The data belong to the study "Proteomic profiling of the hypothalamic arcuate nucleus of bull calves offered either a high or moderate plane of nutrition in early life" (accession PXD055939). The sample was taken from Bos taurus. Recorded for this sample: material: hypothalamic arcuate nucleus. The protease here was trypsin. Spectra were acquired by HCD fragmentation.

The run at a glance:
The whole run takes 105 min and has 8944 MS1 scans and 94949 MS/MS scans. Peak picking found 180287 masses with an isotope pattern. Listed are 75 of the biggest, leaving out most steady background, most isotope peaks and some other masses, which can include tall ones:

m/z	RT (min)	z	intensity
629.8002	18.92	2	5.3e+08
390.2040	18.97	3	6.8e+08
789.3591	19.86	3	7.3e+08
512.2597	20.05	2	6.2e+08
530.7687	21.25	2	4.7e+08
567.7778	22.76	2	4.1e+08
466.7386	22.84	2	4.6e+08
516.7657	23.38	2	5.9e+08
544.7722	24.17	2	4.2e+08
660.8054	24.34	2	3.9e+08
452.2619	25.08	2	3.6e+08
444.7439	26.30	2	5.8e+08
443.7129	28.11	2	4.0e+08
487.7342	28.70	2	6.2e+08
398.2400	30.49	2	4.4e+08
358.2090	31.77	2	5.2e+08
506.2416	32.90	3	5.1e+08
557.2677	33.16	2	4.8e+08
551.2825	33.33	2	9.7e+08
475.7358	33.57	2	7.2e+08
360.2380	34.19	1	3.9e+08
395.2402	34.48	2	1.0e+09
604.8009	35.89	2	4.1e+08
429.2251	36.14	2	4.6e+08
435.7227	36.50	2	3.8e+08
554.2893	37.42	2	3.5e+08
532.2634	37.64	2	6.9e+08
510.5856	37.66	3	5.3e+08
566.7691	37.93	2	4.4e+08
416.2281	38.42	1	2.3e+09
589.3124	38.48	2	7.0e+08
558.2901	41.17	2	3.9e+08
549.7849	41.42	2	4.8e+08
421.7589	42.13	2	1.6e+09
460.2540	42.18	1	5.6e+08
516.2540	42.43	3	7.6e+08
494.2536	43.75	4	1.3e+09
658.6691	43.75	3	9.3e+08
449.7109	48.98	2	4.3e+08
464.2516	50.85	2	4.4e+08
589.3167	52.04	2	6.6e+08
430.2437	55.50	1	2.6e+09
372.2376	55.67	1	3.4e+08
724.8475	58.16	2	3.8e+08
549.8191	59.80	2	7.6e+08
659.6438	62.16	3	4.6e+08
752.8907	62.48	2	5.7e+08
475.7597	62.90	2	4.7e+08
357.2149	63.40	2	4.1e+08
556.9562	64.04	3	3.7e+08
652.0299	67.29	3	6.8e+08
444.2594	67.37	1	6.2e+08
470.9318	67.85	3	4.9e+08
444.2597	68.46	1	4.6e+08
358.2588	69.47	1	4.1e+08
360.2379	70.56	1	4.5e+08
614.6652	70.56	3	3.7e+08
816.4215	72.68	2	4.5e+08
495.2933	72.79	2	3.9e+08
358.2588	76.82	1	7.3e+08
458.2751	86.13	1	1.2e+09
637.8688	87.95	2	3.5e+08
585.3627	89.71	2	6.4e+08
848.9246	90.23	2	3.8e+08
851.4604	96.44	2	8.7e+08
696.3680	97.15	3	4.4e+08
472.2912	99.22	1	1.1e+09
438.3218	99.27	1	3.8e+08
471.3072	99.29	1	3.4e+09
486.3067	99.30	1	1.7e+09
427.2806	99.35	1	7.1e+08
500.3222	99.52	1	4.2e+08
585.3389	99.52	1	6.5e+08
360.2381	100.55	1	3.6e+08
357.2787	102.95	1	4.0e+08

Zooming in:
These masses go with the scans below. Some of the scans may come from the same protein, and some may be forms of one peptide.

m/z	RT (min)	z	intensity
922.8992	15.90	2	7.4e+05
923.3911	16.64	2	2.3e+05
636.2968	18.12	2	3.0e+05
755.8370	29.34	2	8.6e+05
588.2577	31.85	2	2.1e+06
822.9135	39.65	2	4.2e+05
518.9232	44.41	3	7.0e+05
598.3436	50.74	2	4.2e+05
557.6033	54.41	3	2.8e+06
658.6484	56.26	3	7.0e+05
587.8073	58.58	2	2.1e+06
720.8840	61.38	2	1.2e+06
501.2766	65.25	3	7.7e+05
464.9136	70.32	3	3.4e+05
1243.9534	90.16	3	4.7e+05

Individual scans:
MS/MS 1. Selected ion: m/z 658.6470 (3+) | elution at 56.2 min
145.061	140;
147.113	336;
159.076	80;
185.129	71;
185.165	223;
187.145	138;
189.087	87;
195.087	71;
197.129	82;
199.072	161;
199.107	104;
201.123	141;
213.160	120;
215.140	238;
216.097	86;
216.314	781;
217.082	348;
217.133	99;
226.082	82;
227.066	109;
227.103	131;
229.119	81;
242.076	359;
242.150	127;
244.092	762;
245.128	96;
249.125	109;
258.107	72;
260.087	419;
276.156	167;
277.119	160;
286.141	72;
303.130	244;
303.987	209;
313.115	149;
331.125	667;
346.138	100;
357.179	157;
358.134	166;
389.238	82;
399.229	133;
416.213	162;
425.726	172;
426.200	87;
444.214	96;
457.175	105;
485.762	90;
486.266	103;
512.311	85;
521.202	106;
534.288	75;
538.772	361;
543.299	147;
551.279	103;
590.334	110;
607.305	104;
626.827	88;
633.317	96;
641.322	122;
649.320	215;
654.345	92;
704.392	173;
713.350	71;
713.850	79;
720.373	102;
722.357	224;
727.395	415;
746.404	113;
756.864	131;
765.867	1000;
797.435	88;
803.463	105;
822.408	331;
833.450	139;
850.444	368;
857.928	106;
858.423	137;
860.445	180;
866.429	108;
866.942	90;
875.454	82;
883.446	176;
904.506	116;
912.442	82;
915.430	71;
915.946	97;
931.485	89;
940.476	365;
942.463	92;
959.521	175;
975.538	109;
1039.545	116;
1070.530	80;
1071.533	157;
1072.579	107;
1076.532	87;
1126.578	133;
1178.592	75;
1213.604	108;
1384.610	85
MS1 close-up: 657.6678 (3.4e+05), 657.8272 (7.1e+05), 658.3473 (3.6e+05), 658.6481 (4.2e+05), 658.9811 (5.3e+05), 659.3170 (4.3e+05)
Proposed peptide: GSDAISETSSVGHIEDLEK
Confidence: very strong, 99%
Other possibilities: n/a
From: Pyridoxal-dependent decarboxylase domain-containing protein 1 (PDXDC1, A7MBC2)
What each peak is:
147.11 y1 +K
276.16 y2 +E
389.24 y3 +L
633.32 y5 +ED
746.40 y6 +I
883.45 y7 +H
940.48 y8 +G
1039.55 y9 +V
1126.58 y10 +S
1213.60 y11 +S
607.31 y11(2+)
722.36 y13(2+) +ET
765.87 y14(2+) +S
822.41 y15(2+) +I
857.93 y16(2+) +A
915.43 y17(2+) +D
145.06 b2 +GS
260.09 b3 +D
331.13 b4 +A
444.21 b5 +I
866.43 y7-NH3
649.32 y12-NH3(2+)
713.35 y13-H2O(2+)
713.85 y13-NH3(2+)
756.86 y14-H2O(2+)
242.08 b3-H2O
313.12 b4-H2O
426.20 b5-H2O
303.13 a4
416.21 a5
858.42 y16(2+)+i

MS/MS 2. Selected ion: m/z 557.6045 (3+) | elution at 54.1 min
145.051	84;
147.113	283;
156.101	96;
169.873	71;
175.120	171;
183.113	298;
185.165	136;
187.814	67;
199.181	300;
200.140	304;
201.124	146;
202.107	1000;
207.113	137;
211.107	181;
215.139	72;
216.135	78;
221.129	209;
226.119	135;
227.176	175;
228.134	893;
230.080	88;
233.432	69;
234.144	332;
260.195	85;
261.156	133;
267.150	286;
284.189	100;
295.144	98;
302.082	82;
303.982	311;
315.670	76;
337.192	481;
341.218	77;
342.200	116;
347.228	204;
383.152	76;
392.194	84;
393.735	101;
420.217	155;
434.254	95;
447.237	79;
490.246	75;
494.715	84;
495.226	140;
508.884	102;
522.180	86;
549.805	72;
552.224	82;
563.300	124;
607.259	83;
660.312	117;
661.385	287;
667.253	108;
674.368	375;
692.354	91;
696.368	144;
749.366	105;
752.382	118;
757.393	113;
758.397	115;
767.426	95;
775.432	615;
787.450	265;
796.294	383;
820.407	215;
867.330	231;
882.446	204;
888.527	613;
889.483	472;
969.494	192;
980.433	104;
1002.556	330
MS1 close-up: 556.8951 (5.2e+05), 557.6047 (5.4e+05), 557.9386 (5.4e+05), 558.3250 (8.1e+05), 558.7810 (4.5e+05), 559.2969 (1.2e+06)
Proposed peptide: QVVHLNLAEDC(+57.02)MNK
Confidence: very strong, 99%
Other possibilities: n/a
From: Syntaxin-binding protein 3 (STXBP3, A3KMZ0)
What each peak is:
147.11 y1 +K
261.16 y2 +N
392.19 y3 +M
552.22 y4 +C(+57.02)
667.25 y5 +D
796.29 y6 +E
867.33 y7 +A
228.13 b2 +QV
211.11 b2-NH3
447.24 b4-NH3
674.37 b6-NH3
337.19 b6-H2O(2+)
787.45 b7-NH3
393.74 b7-H2O(2+)
200.14 a2
Further peaks fit a co-eluting peptide: LNLNNTVLSK/2 at m/z 558.32, with y2 234.14, b3 341.22, y3 347.23, y6 661.39, y7 775.43, y9 1002.56

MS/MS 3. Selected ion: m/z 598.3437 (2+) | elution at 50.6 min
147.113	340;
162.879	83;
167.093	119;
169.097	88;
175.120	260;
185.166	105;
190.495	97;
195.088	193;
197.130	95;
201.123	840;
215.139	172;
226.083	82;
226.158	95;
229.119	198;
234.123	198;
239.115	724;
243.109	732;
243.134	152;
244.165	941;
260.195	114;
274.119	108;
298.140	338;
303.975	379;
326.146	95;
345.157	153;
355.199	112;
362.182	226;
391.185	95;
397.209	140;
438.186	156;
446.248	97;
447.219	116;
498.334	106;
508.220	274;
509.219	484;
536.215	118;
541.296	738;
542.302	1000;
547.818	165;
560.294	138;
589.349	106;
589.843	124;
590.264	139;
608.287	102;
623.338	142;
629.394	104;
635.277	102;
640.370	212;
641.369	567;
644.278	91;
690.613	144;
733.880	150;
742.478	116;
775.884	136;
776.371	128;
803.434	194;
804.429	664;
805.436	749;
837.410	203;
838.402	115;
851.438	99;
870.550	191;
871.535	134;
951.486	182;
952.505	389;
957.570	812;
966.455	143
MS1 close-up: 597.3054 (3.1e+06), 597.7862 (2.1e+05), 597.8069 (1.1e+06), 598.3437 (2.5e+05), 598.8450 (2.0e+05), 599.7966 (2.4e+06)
Proposed peptide: THSQLIIIDR
Confidence: very strong, 99%
Other possibilities: n/a
From: Syntaxin-binding protein 3 (STXBP3, A3KMZ0)
What each peak is:
175.12 y1 +R
629.39 y5
742.48 y6 +L
870.55 y7 +Q
957.57 y8 +S
547.82 y9(2+) +H
239.12 b2 +TH
326.15 b3 +S
589.35 prec-H2O(2+)
Further peaks fit a co-eluting peptide: AGNFYVPAEPK/2 at m/z 596.80, with y1 147.11, b3 243.11, y2 244.17, y5 541.30, y6 640.37, y7 803.43

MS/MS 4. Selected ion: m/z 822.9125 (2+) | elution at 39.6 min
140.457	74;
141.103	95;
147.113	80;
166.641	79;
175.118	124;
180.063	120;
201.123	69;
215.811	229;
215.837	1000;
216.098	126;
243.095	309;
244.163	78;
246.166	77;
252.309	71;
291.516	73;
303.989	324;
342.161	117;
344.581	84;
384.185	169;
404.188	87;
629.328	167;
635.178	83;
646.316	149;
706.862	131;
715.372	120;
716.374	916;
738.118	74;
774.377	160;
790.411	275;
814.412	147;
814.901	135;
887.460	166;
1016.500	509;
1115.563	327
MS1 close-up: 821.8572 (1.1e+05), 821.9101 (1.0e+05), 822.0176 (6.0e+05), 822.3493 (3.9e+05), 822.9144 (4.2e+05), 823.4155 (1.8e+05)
Proposed peptide: unassigned

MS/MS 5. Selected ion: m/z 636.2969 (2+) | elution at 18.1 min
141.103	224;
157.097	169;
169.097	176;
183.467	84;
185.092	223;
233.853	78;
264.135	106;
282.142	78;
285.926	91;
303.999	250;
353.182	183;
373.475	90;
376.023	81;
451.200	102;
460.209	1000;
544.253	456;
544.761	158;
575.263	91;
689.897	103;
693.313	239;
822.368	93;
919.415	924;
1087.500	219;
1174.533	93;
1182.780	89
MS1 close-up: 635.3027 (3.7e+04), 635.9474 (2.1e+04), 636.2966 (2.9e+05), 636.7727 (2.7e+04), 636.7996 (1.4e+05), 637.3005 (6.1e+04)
Proposed peptide: PSPAPETSSAGDR
Confidence: very strong, 99%
Other possibilities: n/a
From: Pleckstrin homology domain-containing family O member 2 (PLEKHO2, Q32LQ1)
What each peak is:
693.31 y7
919.42 y9 +PE
460.21 y9(2+)
1087.50 y11 +PA
544.25 y11(2+)
1174.53 y12 +S
185.09 b2 +PS
282.14 b3 +P
353.18 b4 +A
451.20 y9-H2O(2+)
264.14 b3-H2O
157.10 a2
141.10 internal PA-CO
169.10 internal PA

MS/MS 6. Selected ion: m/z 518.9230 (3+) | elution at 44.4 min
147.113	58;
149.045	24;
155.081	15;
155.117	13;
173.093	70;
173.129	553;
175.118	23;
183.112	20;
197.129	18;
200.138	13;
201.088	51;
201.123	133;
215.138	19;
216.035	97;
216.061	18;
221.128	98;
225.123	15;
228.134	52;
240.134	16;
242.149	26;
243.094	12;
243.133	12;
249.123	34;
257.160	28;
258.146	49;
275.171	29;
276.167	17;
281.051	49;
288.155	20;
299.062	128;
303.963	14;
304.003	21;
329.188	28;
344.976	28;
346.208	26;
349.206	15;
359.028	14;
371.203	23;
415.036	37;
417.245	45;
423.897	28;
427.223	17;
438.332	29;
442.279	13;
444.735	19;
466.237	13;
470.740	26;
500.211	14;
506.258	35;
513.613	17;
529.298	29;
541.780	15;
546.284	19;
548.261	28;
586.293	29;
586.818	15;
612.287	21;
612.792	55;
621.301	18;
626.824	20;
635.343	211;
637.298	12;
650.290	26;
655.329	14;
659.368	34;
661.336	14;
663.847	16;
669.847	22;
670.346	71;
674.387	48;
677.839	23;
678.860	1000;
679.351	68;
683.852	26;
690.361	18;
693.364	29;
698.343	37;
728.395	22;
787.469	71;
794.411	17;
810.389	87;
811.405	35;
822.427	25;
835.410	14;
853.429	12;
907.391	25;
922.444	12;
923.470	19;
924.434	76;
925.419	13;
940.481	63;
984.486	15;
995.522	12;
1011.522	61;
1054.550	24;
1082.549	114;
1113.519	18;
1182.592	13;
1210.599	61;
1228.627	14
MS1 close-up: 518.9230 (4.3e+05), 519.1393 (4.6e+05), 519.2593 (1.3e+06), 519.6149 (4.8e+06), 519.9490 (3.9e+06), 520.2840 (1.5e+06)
Proposed peptide: AELQETDLFHHSK
Confidence: strong, 90%
Other possibilities: n/a
From: Procollagen-lysine,2-oxoglutarate 5-dioxygenase 1 (PLOD1, O77588)
What each peak is:
147.11 y1 +K
371.20 y3 +HS
655.33 y5 +FH
984.49 y8 +TDL
1113.52 y9 +E
621.30 y10(2+) +Q
677.84 y11(2+) +L
201.09 b2 +AE
548.26 y9-H2O(2+)
612.29 y10-H2O(2+)
612.79 y10-NH3(2+)
173.09 a2
Further peaks fit a co-eluting peptide: TVSPDRLELEAAQK/3 at m/z 519.62, with b2 201.12, y2 275.17, b3 288.16, y3 346.21, y4 417.25, y5 546.28, y6 659.37

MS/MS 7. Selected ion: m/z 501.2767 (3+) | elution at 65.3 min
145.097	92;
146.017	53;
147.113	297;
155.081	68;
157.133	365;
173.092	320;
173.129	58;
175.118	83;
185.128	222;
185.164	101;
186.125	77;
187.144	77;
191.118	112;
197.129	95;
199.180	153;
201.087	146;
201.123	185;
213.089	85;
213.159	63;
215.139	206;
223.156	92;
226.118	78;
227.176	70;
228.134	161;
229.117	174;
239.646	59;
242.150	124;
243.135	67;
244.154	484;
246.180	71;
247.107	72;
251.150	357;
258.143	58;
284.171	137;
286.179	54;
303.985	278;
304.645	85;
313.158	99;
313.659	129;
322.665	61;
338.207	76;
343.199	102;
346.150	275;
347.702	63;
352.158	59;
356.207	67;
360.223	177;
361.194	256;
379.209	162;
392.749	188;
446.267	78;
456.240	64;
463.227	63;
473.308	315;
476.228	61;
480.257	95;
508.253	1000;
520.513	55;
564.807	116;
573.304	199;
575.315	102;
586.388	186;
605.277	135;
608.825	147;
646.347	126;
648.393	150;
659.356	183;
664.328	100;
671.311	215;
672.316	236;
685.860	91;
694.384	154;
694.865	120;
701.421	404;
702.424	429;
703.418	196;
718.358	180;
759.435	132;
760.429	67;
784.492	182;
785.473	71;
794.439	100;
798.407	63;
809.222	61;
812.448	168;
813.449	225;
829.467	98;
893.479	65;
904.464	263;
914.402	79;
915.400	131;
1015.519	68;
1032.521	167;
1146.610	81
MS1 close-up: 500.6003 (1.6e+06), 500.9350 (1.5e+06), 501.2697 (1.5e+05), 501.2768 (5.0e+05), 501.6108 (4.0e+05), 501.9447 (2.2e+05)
Proposed peptide: LATELQKLEEAEK
Confidence: strong, 90%
Other possibilities: n/a
From: Tropomyosin alpha-3 chain (LOC101906472, A0ABI0NZZ2)
What each peak is:
147.11 y1 +K
476.23 y4 +EAE
605.28 y5 +E
718.36 y6 +L
608.83 y10(2+)
659.36 y11(2+) +T
694.87 y12(2+) +A
185.13 b2 +LA
286.18 b3 +T
258.14 y2-H2O
685.86 y12-H2O(2+)
157.13 a2
Further peaks fit a co-eluting peptide: HLQEYQDLLNVK/3 at m/z 500.60, with y2 246.18, b2 251.15, y3 360.22, b3 379.21, y4 473.31, b4 508.25, y5 586.39, b5 671.31, y6 701.42, b7 914.40

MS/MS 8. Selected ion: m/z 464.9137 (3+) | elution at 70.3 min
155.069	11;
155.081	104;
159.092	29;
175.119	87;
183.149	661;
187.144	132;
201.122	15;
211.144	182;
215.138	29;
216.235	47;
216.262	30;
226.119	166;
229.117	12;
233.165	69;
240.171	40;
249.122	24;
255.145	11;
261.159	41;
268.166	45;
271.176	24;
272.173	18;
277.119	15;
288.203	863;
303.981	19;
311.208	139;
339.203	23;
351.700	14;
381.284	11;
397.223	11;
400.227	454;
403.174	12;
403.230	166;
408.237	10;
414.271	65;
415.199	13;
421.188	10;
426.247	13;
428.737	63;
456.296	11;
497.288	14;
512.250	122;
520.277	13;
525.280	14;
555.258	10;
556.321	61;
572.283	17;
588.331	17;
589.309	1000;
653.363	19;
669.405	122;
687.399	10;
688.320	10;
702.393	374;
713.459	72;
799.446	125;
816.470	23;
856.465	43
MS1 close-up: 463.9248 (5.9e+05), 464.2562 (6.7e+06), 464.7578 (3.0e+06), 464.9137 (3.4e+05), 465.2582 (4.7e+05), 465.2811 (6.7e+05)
Proposed peptide: SPPSQPPANIAWK
Confidence: weak, 45%
Other possibilities: n/a
From: Contactin 6 (CNTN6, F1MXS0), if the peptide is right
What each peak is:
702.39 y6
351.70 y6(2+)
799.45 y7 +P
400.23 y7(2+)
159.09 imm. W
Further peaks fit a co-eluting peptide: AGPIWDLR/2 at m/z 464.26, with y1 175.12, b3 226.12, y2 288.20, b4 339.20, y3 403.23, b5 525.28, y4 589.31, y7 856.47

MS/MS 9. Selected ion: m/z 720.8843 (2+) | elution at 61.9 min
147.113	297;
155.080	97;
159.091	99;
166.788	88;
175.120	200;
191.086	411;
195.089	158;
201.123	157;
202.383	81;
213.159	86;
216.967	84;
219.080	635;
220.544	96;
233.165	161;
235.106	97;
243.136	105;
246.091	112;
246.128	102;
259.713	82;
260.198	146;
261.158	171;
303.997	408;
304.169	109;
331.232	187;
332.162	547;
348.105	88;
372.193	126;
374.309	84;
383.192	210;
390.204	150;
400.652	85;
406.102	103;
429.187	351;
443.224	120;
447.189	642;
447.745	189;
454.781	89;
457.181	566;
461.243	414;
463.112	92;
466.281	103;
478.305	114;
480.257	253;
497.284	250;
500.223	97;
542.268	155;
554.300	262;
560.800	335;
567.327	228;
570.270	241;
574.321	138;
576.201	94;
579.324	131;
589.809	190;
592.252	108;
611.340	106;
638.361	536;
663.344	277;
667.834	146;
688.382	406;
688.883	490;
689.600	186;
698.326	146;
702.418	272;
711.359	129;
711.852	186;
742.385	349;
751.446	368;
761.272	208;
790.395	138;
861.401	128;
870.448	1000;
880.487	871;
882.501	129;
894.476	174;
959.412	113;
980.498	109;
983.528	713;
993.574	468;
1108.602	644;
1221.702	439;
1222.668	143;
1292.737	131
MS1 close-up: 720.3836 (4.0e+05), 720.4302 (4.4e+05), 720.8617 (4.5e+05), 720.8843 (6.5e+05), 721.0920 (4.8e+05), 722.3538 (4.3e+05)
Proposed peptide: no reliable match

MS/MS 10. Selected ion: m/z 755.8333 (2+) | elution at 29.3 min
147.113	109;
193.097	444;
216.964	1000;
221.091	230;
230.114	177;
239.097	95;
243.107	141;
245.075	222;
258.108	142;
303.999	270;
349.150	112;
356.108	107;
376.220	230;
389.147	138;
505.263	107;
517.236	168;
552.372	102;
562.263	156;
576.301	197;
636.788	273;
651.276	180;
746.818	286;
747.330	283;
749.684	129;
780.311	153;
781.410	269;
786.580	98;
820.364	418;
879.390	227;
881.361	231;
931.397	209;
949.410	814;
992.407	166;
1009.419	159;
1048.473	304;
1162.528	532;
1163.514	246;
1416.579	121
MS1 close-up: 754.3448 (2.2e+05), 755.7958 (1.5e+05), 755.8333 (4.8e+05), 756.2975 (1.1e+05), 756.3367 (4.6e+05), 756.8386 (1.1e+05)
Proposed peptide: QEMLQTEGSQ(+0.98)C(+57.02)AK
Confidence: strong, 95%
Other possibilities: n/a
From: V-type proton ATPase subunit H (ATP6V1H, O46563)
What each peak is:
147.11 y1 +K
651.28 y6
780.31 y7 +E
881.36 y8 +T
1009.42 y9 +Q
258.11 b2 +QE
389.15 b3 +M
992.41 y9-NH3
230.11 a2
746.82 prec-H2O(2+)

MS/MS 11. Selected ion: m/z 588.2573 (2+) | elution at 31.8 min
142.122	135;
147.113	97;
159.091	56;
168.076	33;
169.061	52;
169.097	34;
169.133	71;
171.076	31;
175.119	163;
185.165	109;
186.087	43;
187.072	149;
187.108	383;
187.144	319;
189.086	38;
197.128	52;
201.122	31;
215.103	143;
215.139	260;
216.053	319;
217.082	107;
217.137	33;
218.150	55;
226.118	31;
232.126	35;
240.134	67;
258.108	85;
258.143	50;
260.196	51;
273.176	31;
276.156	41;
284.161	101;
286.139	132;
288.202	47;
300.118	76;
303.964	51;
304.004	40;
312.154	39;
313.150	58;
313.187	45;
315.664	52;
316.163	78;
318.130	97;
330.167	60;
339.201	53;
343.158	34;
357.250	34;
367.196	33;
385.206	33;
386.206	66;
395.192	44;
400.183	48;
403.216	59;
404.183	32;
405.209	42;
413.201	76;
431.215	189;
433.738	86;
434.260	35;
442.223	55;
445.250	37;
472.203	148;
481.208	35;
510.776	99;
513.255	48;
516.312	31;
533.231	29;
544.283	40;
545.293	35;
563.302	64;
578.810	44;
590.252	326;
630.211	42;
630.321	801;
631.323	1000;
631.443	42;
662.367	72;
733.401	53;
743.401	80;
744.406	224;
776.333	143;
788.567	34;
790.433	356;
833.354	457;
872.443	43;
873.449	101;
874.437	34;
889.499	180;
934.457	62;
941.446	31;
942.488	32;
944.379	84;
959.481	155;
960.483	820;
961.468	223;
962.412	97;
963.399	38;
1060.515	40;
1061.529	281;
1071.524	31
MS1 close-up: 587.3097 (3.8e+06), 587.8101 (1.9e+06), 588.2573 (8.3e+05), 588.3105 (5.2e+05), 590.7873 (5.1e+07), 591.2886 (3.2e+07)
Proposed peptide: DVQGWGENDR
Confidence: very strong, 99%
Other possibilities: n/a
From: Serine/threonine-protein phosphatase PP1-beta catalytic subunit (PPP1CB, Q3SWW9) (or a close relative)
What each peak is:
175.12 y1 +R
533.23 y4 +END
590.25 y5 +G
776.33 y6 +W
833.35 y7 +G
481.21 y8(2+) +Q
215.10 b2 +DV
343.16 b3 +Q
400.18 b4 +G
944.38 y8-NH3
472.20 y8-H2O(2+)
187.11 a2
159.09 imm. W

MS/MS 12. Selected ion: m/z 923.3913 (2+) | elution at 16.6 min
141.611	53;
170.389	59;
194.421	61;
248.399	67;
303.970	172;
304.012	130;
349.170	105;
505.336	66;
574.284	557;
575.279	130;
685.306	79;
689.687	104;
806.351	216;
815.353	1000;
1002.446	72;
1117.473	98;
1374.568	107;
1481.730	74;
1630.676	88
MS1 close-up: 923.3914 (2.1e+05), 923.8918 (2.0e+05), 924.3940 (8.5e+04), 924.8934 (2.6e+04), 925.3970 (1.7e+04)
Proposed peptide: TDPGTQEN(+0.98)GNEQPQSDK
Confidence: strong, 85%
Other possibilities: n/a
From: Endomucin (EMCN, Q0VCS5)
What each peak is:
349.17 y3 +SDK
574.28 y5 +PQ
1002.45 y9
1117.47 y10 +N(+0.98)
1374.57 y12 +QE
815.35 y15(2+) +PGT
685.31 y6-NH3
806.35 y15-H2O(2+)

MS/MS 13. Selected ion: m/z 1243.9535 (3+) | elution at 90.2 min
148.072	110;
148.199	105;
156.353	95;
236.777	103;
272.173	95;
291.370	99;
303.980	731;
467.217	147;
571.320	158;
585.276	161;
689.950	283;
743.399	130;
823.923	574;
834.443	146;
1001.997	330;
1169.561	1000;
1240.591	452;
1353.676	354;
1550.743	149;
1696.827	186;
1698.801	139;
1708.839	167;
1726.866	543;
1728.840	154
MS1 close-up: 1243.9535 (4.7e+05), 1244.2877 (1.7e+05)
Proposed peptide: EVANAASDGLSRLDLDVPDSGPPVLAPSNDVDAAQPR selected as M+1
Confidence: weak, 60%
Other possibilities: n/a
From: Pleckstrin homology domain-containing family O member 2 (PLEKHO2, Q32LQ1), if the peptide is right
What each peak is:
272.17 y2 +PR
1169.56 y11
585.28 y11(2+)
1240.59 y12 +A
1353.68 y13 +L
823.92 y16(2+) +PPV
1002.00 y20(2+)
1726.87 b17
467.22 b5-H2O
1708.84 b17-H2O

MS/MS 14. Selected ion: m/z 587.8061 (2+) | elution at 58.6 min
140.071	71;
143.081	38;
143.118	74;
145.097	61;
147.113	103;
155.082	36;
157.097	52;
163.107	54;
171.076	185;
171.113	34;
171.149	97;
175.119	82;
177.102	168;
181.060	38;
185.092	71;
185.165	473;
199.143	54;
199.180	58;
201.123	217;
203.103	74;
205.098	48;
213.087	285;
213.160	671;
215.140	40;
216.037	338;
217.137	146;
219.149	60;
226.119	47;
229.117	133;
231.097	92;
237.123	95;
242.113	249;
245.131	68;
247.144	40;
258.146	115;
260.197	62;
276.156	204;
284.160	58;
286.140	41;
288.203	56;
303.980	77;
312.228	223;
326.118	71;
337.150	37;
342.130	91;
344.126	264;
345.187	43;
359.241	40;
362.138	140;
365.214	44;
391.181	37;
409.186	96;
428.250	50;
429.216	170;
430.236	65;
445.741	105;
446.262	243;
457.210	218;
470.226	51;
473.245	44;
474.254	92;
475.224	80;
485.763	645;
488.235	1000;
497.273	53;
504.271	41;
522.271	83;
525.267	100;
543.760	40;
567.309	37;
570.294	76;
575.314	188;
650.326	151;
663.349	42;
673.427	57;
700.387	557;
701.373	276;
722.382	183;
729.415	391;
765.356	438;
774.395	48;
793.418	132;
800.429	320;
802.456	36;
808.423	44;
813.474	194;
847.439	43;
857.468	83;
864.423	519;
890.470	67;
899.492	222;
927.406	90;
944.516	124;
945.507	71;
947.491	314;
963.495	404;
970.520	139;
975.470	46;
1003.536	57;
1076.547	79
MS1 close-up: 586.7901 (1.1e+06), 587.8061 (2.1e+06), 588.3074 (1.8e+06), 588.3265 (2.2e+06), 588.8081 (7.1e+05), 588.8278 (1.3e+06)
Proposed peptide: ETMIIVPDEK
Confidence: very strong, 99%
Other possibilities: n/a
From: Mimecan (OGN, P19879)
What each peak is:
147.11 y1 +K
276.16 y2 +E
391.18 y3 +D
488.24 y4 +P
700.39 y6 +IV
813.47 y7 +I
944.52 y8 +M
231.10 b2 +ET
362.14 b3 +M
475.22 b4 +I
258.15 y2-H2O
470.23 y4-H2O
213.09 b2-H2O
344.13 b3-H2O
457.21 b4-H2O
570.29 b5-H2O
203.10 a2
342.13 internal PDE
Further peaks fit a co-eluting peptide: VLVVDQLSM(+15.99)R/2 at m/z 588.33, with y1 175.12, b2 213.16, b3 312.23, y3 409.19, y4 522.27, y5 650.33, y6 765.36, y7 864.42, y8 963.50

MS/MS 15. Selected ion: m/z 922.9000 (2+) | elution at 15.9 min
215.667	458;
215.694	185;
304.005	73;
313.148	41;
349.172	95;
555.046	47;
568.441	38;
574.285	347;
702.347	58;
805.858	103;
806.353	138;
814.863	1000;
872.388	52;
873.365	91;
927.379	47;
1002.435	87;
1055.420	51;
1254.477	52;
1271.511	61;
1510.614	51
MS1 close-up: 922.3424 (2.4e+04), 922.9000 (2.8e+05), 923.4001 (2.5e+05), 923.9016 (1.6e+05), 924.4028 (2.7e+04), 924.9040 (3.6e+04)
Relative to scan 12, the neutral mass is about 0.98 Da lighter. Recurring here: that scan's y3, y5 and y9. Moved by the same mass, divided by the ion's charge: that scan's y15(2+) to 814.86.
Proposed peptide: TDPGTQENGNEQPQSDK
Confidence: strong, 90%
Other possibilities: n/a
From: Endomucin (EMCN, Q0VCS5)
What each peak is:
349.17 y3 +SDK
574.29 y5 +PQ
702.35 y6 +Q
1002.44 y9 +GNE
814.86 y15(2+)
872.39 y16(2+) +D
1271.51 b12
805.86 y15-H2O(2+)
806.35 y15-NH3(2+)
1254.48 b12-NH3

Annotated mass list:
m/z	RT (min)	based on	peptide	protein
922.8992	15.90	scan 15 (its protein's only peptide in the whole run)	TDPGTQENGNEQPQSDK	EMCN (rests on one peptide)
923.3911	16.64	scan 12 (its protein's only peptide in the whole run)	TDPGTQEN(+0.98)GNEQPQSDK	EMCN (rests on one peptide)
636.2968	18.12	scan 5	PSPAPETSSAGDR	PLEKHO2
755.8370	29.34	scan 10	QEMLQTEGSQ(+0.98)C(+57.02)AK	ATP6V1H
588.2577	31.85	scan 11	DVQGWGENDR	PPP1CB (or a close relative)
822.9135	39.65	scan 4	unknown	-
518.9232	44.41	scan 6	AELQETDLFHHSK	PLOD1
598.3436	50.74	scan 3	THSQLIIIDR	STXBP3
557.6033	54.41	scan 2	QVVHLNLAEDC(+57.02)MNK	STXBP3
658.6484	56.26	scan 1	GSDAISETSSVGHIEDLEK	PDXDC1
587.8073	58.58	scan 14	ETMIIVPDEK	OGN
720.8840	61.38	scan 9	unknown	-
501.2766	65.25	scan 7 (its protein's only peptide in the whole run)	LATELQKLEEAEK	Tropomyosin alpha-3 chain (A0ABI0NZZ2) (rests on one peptide)
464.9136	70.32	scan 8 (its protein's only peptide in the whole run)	SPPSQPPANIAWK (only a guess)	CNTN6, if the peptide is right (rests on one peptide)
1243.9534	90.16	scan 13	EVANAASDGLSRLDLDVPDSGPPVLAPSNDVDAAQPR selected as M+1 (uncertain)	PLEKHO2, if the peptide is right

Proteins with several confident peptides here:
- Scans 2 and 3: 2 peptides of Syntaxin-binding protein 3 (STXBP3, A3KMZ0). These scans cover residues 231-240 and 344-357 of its 592 residues.